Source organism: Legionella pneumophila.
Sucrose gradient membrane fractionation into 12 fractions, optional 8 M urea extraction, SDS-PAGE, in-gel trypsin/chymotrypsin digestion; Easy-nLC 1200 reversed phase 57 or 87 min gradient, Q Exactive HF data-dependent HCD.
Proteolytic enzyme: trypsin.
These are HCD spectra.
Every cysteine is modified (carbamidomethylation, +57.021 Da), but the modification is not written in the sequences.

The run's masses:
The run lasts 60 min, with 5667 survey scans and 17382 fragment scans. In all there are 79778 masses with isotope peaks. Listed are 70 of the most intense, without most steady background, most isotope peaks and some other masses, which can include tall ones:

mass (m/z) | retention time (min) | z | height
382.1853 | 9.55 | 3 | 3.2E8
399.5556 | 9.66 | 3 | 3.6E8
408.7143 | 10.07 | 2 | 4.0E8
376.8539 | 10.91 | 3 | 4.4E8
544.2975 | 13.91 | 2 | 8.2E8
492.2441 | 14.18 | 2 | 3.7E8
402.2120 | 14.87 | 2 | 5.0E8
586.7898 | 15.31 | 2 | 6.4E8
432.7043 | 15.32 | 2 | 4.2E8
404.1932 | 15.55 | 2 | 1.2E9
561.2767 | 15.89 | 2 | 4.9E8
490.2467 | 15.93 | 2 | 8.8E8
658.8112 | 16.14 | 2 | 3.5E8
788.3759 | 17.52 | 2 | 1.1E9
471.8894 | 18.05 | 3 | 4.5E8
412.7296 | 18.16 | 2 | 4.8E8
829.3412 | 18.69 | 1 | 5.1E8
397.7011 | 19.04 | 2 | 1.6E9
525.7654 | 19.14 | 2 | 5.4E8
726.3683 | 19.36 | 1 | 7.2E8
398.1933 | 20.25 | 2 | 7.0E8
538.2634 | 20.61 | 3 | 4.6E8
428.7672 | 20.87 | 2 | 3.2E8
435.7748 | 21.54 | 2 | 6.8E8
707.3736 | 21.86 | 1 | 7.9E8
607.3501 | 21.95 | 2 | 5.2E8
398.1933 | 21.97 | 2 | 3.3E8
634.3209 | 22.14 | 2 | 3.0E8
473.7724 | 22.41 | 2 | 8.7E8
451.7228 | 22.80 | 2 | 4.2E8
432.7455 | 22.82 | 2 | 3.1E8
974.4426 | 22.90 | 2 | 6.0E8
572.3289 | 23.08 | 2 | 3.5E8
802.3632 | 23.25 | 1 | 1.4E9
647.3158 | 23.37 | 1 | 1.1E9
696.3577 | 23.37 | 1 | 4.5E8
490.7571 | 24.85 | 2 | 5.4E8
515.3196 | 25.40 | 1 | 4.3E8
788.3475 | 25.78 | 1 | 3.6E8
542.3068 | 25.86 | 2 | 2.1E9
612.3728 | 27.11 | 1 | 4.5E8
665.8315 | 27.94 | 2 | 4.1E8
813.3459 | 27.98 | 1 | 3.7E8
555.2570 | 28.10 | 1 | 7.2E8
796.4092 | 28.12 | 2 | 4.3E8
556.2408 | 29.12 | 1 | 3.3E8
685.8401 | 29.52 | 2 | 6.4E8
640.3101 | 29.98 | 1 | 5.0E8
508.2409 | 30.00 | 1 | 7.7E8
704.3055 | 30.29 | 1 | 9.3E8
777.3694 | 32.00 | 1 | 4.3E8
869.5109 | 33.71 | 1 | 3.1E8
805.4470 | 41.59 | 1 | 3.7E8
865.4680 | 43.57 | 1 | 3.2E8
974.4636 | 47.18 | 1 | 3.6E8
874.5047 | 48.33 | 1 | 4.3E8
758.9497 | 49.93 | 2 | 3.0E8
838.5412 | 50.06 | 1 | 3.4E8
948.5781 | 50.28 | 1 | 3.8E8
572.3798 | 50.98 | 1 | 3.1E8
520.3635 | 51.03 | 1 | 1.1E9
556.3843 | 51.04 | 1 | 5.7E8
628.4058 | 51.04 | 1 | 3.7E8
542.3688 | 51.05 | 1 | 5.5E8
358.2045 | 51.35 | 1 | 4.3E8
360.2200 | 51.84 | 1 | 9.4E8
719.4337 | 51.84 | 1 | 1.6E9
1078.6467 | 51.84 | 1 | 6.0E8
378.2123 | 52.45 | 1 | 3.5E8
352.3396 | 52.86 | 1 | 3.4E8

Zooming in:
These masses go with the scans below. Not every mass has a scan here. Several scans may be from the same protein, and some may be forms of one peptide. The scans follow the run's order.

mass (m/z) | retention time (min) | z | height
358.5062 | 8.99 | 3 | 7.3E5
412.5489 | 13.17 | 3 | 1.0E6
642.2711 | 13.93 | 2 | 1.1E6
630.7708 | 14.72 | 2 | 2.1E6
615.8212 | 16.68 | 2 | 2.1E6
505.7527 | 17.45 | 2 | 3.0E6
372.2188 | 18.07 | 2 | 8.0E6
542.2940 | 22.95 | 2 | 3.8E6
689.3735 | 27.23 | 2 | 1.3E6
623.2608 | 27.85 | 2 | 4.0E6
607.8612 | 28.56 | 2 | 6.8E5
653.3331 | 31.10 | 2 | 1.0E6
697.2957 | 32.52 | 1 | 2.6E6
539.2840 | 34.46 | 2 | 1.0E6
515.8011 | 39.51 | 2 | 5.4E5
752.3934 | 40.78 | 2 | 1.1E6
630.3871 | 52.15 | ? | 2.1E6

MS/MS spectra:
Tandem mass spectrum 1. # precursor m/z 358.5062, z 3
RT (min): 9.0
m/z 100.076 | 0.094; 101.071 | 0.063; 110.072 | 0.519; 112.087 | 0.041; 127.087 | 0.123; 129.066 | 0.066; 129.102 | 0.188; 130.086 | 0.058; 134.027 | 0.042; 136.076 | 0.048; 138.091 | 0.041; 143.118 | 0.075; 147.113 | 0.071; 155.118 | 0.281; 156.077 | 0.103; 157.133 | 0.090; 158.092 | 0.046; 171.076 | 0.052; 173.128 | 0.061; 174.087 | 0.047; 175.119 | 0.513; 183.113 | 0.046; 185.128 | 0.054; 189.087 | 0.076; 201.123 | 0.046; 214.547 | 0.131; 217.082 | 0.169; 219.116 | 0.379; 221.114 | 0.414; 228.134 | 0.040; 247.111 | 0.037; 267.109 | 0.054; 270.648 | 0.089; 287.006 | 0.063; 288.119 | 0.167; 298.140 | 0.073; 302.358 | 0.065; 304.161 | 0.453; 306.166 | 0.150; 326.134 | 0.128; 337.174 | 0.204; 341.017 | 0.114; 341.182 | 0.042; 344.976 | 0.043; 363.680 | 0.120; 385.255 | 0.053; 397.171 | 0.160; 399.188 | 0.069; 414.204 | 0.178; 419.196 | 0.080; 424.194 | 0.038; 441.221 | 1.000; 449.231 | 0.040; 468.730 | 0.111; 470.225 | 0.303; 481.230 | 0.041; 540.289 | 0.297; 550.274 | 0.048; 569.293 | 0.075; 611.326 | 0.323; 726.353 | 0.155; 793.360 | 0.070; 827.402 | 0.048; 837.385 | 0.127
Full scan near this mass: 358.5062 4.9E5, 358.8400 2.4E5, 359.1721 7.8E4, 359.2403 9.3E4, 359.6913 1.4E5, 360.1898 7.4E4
What each peak is: y1 = 175.119, y2 = 304.161, y3 = 441.221, y3(2+) = 221.114, y4 = 540.289, y4(2+) = 270.648, y5 = 611.326, y5(2+) = 306.166, y6 = 726.353, y6(2+) = 363.680, y7 = 827.402, y7(2+) = 414.204, b2 = 247.111, y1-17 = 158.092, y3-17 = 424.194, b2-64 = 183.113, b4-64 = 399.188, b5-64 = 470.225, b6-64 = 569.293, a2 = 219.116, precursor-64(3+) = 337.174, internal VT-28 = 173.128, internal TD-28 = 189.087, internal VT = 201.123, internal TD = 217.082, internal HE = 267.109, internal TDA = 288.119, immonium H = 110.072, immonium R-17 = 112.087
Interpretation: M[Oxidation]VTDAVHER (very high, 99%)
From: Alkene reductase (JBJ86_01115, A0AAN5PGU9)

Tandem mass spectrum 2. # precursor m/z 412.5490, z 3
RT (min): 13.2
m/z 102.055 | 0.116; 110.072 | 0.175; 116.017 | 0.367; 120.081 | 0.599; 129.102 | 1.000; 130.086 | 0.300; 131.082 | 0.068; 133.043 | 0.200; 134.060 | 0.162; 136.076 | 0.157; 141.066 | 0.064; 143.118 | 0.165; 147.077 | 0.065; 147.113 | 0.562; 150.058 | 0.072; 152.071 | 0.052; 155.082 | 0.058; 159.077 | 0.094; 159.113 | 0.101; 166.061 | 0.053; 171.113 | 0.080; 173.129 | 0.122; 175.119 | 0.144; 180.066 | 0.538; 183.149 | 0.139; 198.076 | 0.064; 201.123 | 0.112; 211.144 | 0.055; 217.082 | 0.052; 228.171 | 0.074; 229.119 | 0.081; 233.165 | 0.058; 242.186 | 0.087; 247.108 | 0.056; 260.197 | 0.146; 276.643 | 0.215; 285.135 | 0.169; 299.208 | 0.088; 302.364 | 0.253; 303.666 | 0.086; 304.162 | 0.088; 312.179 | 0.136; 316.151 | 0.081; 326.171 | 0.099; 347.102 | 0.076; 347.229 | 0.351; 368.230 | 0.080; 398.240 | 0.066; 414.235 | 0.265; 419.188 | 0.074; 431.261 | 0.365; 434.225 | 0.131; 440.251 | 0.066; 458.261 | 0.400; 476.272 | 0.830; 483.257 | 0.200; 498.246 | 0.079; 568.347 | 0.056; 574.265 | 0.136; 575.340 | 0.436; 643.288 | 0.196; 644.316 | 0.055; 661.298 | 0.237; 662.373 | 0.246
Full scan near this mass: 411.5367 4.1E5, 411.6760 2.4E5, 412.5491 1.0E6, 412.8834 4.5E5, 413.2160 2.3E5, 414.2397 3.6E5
What each peak is: y1 = 147.113, y4 = 434.225, b2 = 242.186, y1-18 = 129.102, y1-17 = 130.086, immonium E = 102.055
Interpretation: KLPIDSM[Oxidation]SAEK selected as M+1 (very low, 30%)
From: DUF490 domain-containing protein (JBJ86_07905, A0AAN5T1K8), if the peptide is right

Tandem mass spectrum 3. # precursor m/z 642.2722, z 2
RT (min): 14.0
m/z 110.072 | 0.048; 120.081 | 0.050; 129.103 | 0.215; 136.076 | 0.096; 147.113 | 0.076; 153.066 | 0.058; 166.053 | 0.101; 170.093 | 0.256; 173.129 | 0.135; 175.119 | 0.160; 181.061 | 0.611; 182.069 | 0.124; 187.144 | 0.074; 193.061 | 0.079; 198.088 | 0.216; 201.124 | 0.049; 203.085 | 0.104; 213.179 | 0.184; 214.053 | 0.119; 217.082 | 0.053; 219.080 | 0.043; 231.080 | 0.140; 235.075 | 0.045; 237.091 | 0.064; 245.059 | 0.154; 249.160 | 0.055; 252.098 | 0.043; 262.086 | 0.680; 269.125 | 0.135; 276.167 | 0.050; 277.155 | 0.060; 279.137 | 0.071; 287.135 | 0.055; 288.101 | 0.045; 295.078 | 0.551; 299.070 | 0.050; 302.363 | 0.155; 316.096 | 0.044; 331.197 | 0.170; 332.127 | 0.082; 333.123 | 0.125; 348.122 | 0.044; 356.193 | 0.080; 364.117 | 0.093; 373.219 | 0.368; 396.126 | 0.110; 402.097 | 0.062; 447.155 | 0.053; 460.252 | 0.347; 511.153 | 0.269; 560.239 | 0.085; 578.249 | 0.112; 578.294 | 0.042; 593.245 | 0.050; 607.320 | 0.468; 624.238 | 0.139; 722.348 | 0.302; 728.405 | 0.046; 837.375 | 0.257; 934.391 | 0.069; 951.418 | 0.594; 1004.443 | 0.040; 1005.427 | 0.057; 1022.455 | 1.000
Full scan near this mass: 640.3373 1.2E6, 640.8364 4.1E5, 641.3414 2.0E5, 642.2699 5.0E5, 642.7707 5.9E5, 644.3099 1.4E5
What each peak is: y1 = 175.119, y2 = 276.167, y3 = 373.219, y4 = 460.252, y5 = 607.320, y6 = 722.348, y7 = 837.375, y8 = 951.418, y9 = 1022.455, b2 = 262.086, b3 = 333.123, y3-17 = 356.193, y8-17 = 934.391, y9-18 = 1004.443, y9-17 = 1005.427, b2-64 = 198.088, b2-17 = 245.059, b3-64 = 269.125, b3-17 = 316.096, internal M[Oxidation]A = 219.080, immonium F = 120.081
Interpretation: NM[Oxidation]ANDDFSPTR (very high, 99%)
From: Alkene reductase (JBJ86_01115, A0AAN5PGU9)

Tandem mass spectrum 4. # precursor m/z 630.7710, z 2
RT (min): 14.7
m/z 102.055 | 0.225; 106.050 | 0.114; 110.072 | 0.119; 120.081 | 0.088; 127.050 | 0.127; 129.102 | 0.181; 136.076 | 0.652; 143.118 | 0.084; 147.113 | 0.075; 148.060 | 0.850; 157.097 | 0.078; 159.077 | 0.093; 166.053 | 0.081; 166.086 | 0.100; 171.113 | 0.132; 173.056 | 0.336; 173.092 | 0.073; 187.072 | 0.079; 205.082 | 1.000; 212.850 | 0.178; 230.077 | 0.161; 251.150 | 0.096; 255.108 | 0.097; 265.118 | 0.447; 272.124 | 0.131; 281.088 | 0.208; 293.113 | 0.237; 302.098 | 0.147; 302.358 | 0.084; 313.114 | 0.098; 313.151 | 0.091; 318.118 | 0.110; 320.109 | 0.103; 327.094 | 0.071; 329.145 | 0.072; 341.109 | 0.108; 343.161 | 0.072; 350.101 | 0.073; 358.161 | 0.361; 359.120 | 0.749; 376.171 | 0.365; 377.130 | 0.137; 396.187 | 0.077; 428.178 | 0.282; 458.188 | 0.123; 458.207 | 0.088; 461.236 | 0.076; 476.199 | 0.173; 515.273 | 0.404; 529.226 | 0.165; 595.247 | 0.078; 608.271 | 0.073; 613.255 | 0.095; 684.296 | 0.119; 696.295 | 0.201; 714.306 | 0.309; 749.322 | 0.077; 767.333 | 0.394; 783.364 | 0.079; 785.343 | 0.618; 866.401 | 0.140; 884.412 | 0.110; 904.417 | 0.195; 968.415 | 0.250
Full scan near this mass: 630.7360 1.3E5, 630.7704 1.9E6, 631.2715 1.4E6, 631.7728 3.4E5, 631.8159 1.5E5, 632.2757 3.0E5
What each peak is: y1 = 147.113, y4 = 461.236, y5 = 608.271, y8 = 968.415, b2 = 293.113, y1-18 = 129.102, y8-64 = 904.417, y8-17(2+) = 476.199, a2 = 265.118, immonium E = 102.055, immonium Y = 136.076
Interpretation: YESSWM[Oxidation]ANEK (very low, 30%)
From: Iron-containing redox enzyme family protein (NCTC12000_00074, A0A378K0V4), if the peptide is right

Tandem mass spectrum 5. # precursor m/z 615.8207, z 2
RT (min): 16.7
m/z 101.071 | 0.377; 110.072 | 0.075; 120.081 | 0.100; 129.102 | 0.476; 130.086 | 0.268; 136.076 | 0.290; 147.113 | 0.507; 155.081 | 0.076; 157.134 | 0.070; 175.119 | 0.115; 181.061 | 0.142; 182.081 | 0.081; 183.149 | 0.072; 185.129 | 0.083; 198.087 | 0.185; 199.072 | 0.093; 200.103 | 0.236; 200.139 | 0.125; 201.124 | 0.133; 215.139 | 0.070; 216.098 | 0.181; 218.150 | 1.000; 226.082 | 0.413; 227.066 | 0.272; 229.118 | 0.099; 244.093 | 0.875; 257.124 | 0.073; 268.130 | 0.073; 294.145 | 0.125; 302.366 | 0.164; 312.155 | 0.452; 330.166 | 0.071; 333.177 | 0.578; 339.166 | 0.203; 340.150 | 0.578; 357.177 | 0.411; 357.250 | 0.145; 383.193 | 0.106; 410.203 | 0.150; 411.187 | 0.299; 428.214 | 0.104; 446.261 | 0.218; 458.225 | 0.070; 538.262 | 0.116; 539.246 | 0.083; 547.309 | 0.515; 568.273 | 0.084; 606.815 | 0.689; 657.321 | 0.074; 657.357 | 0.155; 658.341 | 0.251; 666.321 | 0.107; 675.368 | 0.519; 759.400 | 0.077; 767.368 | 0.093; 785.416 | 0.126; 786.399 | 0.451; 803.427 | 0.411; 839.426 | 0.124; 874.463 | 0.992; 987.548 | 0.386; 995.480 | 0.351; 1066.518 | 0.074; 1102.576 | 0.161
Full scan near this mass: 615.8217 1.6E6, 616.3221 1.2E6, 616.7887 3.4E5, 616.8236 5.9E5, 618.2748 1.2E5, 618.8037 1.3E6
What each peak is: y1 = 147.113, y2 = 218.150, y3 = 333.177, y4 = 446.261, y5 = 547.309, y6 = 675.368, y7 = 803.427, y8 = 874.463, y9 = 987.548, y10 = 1102.576, b2 = 244.093, b3 = 357.177, b4 = 428.214, y1-18 = 129.102, y1-17 = 130.086, y2-18 = 200.139, y2-17 = 201.124, y6-18 = 657.357, y6-17 = 658.341, y7-18 = 785.416, y7-17 = 786.399, b2-18 = 226.082, b2-17 = 227.066, b3-18 = 339.166, b3-17 = 340.150, b4-18 = 410.203, b4-17 = 411.187, b5-18 = 538.262, b5-17 = 539.246, b6-18 = 666.321, b7-18 = 767.368, b9-18 = 995.480, b10-18 = 1066.518, a1 = 101.071, a2 = 216.098, precursor-18(2+) = 606.815, internal IA-28 = 157.134, internal IA = 185.129, internal AQ = 200.103, internal TI = 215.139, internal DI = 229.118, internal QQ = 257.124, internal TID-18 = 312.155, internal TID = 330.166, internal QTID = 458.225
Interpretation: QDIAQQTIDAK (very high, 99%)
From: DUF490 domain-containing protein (JBJ86_07905, A0AAN5T1K8)

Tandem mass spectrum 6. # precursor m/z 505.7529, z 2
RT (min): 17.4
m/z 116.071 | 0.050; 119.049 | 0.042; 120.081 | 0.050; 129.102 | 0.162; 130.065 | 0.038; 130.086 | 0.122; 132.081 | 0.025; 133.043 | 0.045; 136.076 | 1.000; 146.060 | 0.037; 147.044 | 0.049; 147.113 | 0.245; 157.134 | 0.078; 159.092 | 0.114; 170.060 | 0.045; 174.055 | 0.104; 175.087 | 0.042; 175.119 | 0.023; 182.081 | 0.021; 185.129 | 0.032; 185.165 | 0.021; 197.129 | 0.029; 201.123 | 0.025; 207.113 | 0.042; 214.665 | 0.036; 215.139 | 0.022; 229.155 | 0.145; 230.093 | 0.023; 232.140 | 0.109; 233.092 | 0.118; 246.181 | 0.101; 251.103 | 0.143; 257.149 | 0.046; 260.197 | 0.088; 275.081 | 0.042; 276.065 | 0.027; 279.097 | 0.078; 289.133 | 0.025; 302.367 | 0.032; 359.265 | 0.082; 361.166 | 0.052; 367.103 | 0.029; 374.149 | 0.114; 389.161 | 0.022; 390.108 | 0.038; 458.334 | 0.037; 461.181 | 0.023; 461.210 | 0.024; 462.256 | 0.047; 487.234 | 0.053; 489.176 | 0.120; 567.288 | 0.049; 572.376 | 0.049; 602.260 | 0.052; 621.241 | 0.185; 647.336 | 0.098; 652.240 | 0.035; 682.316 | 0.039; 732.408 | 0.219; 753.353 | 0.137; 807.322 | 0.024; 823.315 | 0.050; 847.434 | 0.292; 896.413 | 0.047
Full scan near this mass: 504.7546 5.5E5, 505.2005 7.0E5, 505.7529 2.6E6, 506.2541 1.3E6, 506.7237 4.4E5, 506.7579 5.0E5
What each peak is: y1 = 147.113, y2 = 246.181, y3 = 359.265, y4 = 458.334, y5 = 572.376, y6 = 732.408, y7 = 847.434, b2 = 279.097, b5 = 652.240, y1-18 = 129.102, y1-17 = 130.086, y2-17 = 229.155, a2 = 251.103, internal CN = 275.081, internal DC = 276.065, internal CNV = 374.149, internal DCN = 390.108, internal CNVI = 487.234, internal DCNV = 489.176, immonium C(cam) = 133.043, immonium Y = 136.076
Interpretation: YDCNVIVK (very high, 99%)
From: Iron-containing redox enzyme family protein (NCTC12000_00074, A0A378K0V4)

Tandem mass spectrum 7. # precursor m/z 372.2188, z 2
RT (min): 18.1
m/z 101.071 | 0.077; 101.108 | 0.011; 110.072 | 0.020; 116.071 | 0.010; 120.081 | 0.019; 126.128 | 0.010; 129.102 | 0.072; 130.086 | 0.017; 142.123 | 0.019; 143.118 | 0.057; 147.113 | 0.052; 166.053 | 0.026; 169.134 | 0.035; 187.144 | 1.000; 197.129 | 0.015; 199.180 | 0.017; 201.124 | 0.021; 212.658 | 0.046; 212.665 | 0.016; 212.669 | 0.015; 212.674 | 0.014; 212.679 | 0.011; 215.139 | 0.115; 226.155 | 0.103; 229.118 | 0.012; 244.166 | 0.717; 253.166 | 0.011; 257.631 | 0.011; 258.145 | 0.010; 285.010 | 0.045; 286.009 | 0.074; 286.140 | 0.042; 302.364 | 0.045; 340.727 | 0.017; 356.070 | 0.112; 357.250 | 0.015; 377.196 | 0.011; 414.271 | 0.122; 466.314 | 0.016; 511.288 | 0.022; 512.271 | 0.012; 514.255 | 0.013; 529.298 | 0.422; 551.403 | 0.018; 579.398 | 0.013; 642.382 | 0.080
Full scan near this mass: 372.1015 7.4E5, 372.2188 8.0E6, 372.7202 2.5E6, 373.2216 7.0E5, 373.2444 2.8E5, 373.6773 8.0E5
What each peak is: y1 = 147.113, y2 = 244.166, y3 = 357.250, b2 = 201.124, y1-18 = 129.102, y1-17 = 130.086, y2-18 = 226.155, immonium K = 101.108
Interpretation: SLDALPK (low, 40%)
From: Porphobilinogen deaminase (hemC, Q5X1F2), if the peptide is right

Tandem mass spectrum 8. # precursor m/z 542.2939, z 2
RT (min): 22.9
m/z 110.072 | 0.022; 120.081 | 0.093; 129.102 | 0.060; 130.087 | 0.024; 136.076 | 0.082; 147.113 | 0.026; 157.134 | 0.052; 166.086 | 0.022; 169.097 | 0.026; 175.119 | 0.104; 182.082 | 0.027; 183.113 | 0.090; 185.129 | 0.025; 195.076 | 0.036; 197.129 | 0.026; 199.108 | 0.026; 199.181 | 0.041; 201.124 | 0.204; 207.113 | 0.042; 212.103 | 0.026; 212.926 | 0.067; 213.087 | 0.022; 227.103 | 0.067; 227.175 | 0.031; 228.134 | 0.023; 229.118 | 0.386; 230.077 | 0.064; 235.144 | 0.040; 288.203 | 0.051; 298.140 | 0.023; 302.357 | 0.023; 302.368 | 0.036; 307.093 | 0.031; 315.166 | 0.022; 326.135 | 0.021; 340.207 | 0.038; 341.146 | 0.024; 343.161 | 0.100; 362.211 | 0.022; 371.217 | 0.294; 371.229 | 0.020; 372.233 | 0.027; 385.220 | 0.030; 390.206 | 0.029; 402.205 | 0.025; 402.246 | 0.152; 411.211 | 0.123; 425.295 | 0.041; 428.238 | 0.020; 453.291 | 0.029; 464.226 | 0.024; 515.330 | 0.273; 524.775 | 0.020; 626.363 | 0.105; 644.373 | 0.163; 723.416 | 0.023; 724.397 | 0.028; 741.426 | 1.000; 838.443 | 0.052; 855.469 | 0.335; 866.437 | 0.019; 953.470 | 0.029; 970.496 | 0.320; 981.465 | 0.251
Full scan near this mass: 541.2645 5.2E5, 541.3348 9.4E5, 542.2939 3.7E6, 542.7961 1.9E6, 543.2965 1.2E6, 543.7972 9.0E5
What each peak is: y1 = 175.119, y2 = 288.203, y3 = 402.246, y4 = 515.330, y5 = 644.373, y6 = 741.426, y6(2+) = 371.217, y7 = 855.469, y7(2+) = 428.238, y8 = 970.496, b2 = 229.118, b3 = 343.161, y3-17 = 385.220, y5-18 = 626.363, y6-18 = 723.416, y6-17 = 724.397, y6-18(2+) = 362.211, y7-17 = 838.443, y8-17 = 953.470, b3-17 = 326.135, a2 = 201.124, a3 = 315.166, internal PE-28 = 199.108, internal NP = 212.103, internal PE = 227.103, internal IN = 228.134, internal DN = 230.077, internal NPE = 341.146
Interpretation: IDNPEINLR (very high, 99%)
From: DUF490 domain-containing protein (JBJ86_07905, A0AAN5T1K8)

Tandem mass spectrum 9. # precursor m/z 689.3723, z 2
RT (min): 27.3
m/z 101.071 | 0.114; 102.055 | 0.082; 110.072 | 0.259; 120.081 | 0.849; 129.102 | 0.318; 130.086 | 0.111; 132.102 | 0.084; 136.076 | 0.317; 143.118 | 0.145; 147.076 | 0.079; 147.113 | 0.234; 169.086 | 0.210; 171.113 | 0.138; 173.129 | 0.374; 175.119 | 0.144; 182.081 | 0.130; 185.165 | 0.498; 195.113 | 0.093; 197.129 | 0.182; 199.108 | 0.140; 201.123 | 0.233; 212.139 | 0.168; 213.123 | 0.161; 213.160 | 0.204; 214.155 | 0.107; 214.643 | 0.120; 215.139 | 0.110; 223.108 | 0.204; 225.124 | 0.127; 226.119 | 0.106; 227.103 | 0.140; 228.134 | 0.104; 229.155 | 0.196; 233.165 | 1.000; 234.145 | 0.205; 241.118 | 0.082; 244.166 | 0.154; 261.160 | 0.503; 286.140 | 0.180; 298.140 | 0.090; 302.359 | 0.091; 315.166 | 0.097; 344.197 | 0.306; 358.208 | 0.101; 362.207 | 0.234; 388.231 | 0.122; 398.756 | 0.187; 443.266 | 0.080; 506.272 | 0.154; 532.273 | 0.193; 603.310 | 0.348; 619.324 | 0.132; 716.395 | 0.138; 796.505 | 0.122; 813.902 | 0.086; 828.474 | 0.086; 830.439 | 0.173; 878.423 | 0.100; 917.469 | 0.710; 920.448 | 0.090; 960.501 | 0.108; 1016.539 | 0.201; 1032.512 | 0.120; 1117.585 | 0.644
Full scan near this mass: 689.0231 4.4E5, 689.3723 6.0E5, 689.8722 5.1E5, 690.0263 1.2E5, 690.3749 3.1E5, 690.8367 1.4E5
What each peak is: y1 = 147.113, y2 = 244.166, y3 = 358.208, y5 = 532.273, y6 = 603.310, y7 = 716.395, y8 = 830.439, y9 = 917.469, y10 = 1016.539, y11 = 1117.585, b2 = 261.160, b3 = 362.207, y1-18 = 129.102, y1-17 = 130.086, b3-18 = 344.197, b4-18 = 443.266, a2 = 233.165, internal TV-28 = 173.129, internal IT-18 = 197.129, internal TV = 201.123, internal IT = 215.139, internal NI = 228.134, internal SNI = 315.166, immonium F = 120.081
Interpretation: FITVSNIASSNPK (very high, 99%)
From: Glycine--tRNA ligase beta subunit (glyS, Q5ZUF9)

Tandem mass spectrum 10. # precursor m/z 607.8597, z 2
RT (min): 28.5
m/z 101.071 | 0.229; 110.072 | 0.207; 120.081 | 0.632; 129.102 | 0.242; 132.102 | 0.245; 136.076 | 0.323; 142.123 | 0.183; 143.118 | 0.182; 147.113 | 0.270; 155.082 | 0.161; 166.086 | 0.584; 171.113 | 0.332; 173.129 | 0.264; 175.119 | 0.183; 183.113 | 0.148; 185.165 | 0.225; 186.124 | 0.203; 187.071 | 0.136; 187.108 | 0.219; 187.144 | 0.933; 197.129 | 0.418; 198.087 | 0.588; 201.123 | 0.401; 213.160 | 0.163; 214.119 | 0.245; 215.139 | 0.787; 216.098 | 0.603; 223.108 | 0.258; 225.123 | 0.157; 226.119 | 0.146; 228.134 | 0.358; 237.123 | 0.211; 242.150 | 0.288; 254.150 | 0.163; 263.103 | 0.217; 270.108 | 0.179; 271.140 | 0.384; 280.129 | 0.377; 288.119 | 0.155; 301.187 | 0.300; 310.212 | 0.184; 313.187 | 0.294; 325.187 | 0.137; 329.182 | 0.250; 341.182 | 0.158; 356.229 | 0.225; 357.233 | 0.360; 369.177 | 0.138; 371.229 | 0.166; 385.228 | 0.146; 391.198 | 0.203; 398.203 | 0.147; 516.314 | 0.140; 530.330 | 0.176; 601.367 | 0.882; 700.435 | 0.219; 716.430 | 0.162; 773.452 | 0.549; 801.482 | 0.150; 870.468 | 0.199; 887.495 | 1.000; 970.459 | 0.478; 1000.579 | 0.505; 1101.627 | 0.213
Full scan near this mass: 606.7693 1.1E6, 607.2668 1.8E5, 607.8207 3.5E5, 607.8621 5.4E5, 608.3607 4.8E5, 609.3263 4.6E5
What each peak is: y1 = 147.113, y4 = 516.314, y6 = 716.430, y7 = 773.452, y8 = 887.495, y9 = 1000.579, y10 = 1101.627, b2 = 215.139, y1-18 = 129.102, y3-17 = 371.229, y8-17 = 870.468, b2-18 = 197.129, b3-18 = 310.212, a2 = 187.144, internal TIN = 329.182, immonium Q = 101.071
Interpretation: ITINGSLQQLK (very high, 99%)
From: DUF490 domain-containing protein (JBJ86_07905, A0AAN5T1K8)

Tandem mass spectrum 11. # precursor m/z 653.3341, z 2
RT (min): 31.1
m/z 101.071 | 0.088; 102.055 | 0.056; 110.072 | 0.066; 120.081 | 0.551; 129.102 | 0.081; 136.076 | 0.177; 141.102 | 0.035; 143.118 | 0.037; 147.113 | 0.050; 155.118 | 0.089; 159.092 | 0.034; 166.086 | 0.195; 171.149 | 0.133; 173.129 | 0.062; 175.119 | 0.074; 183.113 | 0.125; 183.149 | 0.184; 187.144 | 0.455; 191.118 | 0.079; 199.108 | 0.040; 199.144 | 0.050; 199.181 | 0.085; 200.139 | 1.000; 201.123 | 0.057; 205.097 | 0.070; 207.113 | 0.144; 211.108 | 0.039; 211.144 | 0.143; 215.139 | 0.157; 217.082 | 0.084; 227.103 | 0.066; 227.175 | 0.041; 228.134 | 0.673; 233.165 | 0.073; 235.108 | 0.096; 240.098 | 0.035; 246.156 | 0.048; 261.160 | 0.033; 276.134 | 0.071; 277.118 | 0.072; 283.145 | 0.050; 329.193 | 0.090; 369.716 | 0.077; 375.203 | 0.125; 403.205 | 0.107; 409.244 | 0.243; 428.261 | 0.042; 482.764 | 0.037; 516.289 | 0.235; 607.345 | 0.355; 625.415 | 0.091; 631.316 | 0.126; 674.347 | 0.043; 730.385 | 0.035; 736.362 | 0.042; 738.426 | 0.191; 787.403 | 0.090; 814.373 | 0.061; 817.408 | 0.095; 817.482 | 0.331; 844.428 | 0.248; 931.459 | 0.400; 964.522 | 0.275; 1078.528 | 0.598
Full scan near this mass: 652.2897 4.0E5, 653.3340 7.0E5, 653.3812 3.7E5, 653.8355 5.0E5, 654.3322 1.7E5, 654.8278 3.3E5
What each peak is: y1 = 175.119, y4 = 403.205, y5 = 516.289, y6 = 631.316, y7 = 730.385, y8 = 787.403, y9 = 844.428, y10 = 931.459, y11 = 1078.528, b2 = 228.134, b3 = 375.203, b2-17 = 211.108, a2 = 200.139, internal FS-28 = 207.113, internal IF-28 = 233.165, internal FS = 235.108, internal IF = 261.160, immonium F = 120.081
Interpretation: NIFSGGVDIGGNR (very high, 99%)
From: DUF490 domain-containing protein (JBJ86_07905, A0AAN5T1K8)

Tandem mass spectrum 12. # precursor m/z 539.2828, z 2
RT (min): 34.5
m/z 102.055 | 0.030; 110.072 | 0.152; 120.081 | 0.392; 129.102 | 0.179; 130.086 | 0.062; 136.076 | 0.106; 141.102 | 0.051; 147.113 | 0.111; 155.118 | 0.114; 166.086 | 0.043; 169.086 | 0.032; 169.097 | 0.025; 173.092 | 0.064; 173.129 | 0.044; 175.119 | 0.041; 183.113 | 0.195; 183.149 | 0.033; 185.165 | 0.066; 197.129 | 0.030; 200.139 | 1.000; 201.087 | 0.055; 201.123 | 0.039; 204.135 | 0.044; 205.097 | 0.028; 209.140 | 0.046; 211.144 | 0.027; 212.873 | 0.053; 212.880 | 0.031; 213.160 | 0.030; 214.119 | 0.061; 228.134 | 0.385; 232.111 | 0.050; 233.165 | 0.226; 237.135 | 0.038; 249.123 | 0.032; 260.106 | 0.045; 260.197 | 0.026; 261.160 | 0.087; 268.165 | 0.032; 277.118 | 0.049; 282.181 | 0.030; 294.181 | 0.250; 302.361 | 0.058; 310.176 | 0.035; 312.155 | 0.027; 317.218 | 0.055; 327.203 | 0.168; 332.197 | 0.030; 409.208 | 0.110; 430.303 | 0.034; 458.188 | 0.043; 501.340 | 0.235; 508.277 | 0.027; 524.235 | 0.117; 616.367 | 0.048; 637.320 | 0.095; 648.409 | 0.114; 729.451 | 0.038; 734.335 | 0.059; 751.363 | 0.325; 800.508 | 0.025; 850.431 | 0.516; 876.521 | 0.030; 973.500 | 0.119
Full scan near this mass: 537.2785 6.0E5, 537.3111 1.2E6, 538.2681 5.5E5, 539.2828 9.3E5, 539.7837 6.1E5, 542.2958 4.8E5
What each peak is: y1 = 147.113, y2 = 294.181, y3 = 409.208, y4 = 524.235, y5 = 637.320, y6 = 751.363, y7 = 850.431, b2 = 228.134, b3 = 327.203, y1-18 = 129.102, y1-17 = 130.086, y6-17 = 734.335, b3-17 = 310.176, a2 = 200.139, internal LV-28 = 185.165, internal LV = 213.160, internal VN = 214.119, internal NLDD = 458.188, immonium F = 120.081
Interpretation: NLVNLDDFK (very high, 99%)
From: DUF853 family protein (JBJ86_06620, A0AAN5PG68)

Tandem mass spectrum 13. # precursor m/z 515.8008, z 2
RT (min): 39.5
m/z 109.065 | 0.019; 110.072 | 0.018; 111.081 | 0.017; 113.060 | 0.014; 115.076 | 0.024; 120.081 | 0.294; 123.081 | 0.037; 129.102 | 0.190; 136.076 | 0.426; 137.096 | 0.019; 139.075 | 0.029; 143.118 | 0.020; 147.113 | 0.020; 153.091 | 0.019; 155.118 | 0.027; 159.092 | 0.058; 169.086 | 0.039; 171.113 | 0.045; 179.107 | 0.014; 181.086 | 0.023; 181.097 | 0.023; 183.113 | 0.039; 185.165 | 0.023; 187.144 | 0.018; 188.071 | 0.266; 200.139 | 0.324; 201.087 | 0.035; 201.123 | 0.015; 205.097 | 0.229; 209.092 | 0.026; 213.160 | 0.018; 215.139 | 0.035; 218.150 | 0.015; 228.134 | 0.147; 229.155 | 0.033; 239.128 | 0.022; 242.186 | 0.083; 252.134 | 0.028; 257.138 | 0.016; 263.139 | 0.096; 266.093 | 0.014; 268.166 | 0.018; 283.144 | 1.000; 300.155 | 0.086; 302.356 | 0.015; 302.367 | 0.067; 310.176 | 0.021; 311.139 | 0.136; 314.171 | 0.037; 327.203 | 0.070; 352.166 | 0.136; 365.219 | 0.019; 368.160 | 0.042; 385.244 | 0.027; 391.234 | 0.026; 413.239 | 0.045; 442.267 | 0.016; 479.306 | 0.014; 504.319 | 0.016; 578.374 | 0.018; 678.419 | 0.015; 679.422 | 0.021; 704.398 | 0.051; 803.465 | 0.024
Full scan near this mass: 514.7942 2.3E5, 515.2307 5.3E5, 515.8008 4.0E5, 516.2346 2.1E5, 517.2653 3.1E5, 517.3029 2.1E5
What each peak is: y2 = 263.139, y3 = 391.234, y4 = 504.319, y6 = 704.398, y7 = 803.465, b2 = 228.134, b3 = 327.203, b3-17 = 310.176, a2 = 200.139, internal VAE = 300.155, internal AEL = 314.171, internal LVAE = 413.239, internal AELK = 442.267, immonium F = 120.081
Interpretation: NLVAELKPF (moderate, 70%)
From: Glycine--tRNA ligase beta subunit (glyS, Q5ZUF9), if the peptide is right

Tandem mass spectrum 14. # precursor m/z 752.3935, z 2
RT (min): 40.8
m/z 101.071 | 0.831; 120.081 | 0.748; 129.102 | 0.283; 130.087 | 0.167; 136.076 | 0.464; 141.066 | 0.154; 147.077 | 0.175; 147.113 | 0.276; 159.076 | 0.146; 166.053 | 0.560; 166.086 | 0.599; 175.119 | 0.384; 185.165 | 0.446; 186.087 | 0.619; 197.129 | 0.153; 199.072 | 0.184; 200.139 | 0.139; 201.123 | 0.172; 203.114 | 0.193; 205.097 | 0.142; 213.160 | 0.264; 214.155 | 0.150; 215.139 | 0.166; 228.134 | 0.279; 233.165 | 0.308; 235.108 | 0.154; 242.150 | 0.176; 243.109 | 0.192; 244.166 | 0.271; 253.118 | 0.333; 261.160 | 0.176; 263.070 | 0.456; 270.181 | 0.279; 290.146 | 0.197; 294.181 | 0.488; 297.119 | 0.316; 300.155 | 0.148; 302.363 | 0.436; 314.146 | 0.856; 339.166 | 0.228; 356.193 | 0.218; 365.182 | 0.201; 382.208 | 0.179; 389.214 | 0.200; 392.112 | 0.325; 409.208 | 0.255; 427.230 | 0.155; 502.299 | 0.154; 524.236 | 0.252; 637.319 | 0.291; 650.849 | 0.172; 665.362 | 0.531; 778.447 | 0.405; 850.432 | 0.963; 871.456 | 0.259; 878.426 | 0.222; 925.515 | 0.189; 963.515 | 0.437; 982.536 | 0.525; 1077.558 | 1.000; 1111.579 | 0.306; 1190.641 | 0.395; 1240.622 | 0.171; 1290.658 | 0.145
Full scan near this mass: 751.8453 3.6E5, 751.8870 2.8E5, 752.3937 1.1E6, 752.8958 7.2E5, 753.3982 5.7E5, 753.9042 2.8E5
Compared with scan 12, this peptide measures about 426.22 Da heavier. Recurring here: that scan's y1, y2, y3, y4, y5 and y7.
What each peak is: y1 = 147.113, y2 = 294.181, y3 = 409.208, y4 = 524.236, y5 = 637.319, y7 = 850.432, y8 = 963.515, y9 = 1077.558, y10 = 1190.641, b2 = 186.087, b3 = 314.146, b4 = 427.230, y1-18 = 129.102, y1-17 = 130.087, y11-18(2+) = 650.849, b3-17 = 297.119, internal NQL = 356.193, immonium Q = 101.071, immonium F = 120.081
Interpretation: ANQLNLVNLDDFK (very high, 99%)
From: DUF853 family protein (JBJ86_06620, A0AAN5PG68)
Probable second peptide in the scan: M[Oxidation]DEEGFIYLVDR (2+, m/z 751.85): y1 = 175.119, b2 = 263.070, y2 = 290.146, y3 = 389.214, b3 = 392.112, y4 = 502.299, y5 = 665.362, y6 = 778.447, y7 = 925.515, y8 = 982.536, y9 = 1111.579, y10 = 1240.622

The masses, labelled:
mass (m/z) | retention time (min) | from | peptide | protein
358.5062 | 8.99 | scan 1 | M[Oxidation]VTDAVHER | Alkene reductase (A0AAN5PGU9)
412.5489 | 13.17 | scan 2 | KLPIDSM[Oxidation]SAEK selected as M+1 (only a guess) | DUF490 domain-containing protein (A0AAN5T1K8), if the peptide is right
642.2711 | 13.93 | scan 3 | NM[Oxidation]ANDDFSPTR | Alkene reductase (A0AAN5PGU9)
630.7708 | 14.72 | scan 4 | YESSWM[Oxidation]ANEK (only a guess) | Iron-containing redox enzyme family protein (A0A378K0V4), if the peptide is right
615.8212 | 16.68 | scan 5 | QDIAQQTIDAK | DUF490 domain-containing protein (A0AAN5T1K8)
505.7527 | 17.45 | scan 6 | YDCNVIVK | Iron-containing redox enzyme family protein (A0A378K0V4)
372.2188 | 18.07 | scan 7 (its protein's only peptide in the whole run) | SLDALPK (only a guess) | hemC, if the peptide is right (rests on one peptide)
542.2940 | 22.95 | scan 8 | IDNPEINLR | DUF490 domain-containing protein (A0AAN5T1K8)
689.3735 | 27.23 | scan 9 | FITVSNIASSNPK | glyS
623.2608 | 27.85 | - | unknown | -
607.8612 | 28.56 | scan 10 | ITINGSLQQLK | DUF490 domain-containing protein (A0AAN5T1K8)
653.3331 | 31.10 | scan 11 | NIFSGGVDIGGNR | DUF490 domain-containing protein (A0AAN5T1K8)
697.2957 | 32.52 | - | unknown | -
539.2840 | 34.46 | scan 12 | NLVNLDDFK | DUF853 family protein (A0AAN5PG68)
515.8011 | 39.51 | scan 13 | NLVAELKPF (uncertain) | glyS, if the peptide is right
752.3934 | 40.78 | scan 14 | ANQLNLVNLDDFK | DUF853 family protein (A0AAN5PG68)
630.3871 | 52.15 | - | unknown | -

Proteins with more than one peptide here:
- Scans 1 and 3: 2 peptides of Alkene reductase (JBJ86_01115, A0AAN5PGU9). These scans cover residues 38-48 and 94-102 of its 358 residues.
- Scans 5, 8, 10 and 11: 4 peptides of DUF490 domain-containing protein (JBJ86_07905, A0AAN5T1K8). These scans cover residues 173-185, 200-210, 377-387 and 637-645 of its 846 residues. Scan 2 may belong here too.
- Scans 12 and 14: 2 peptides of DUF853 family protein (JBJ86_06620, A0AAN5PG68). These scans cover residues 183-195 of its 520 residues.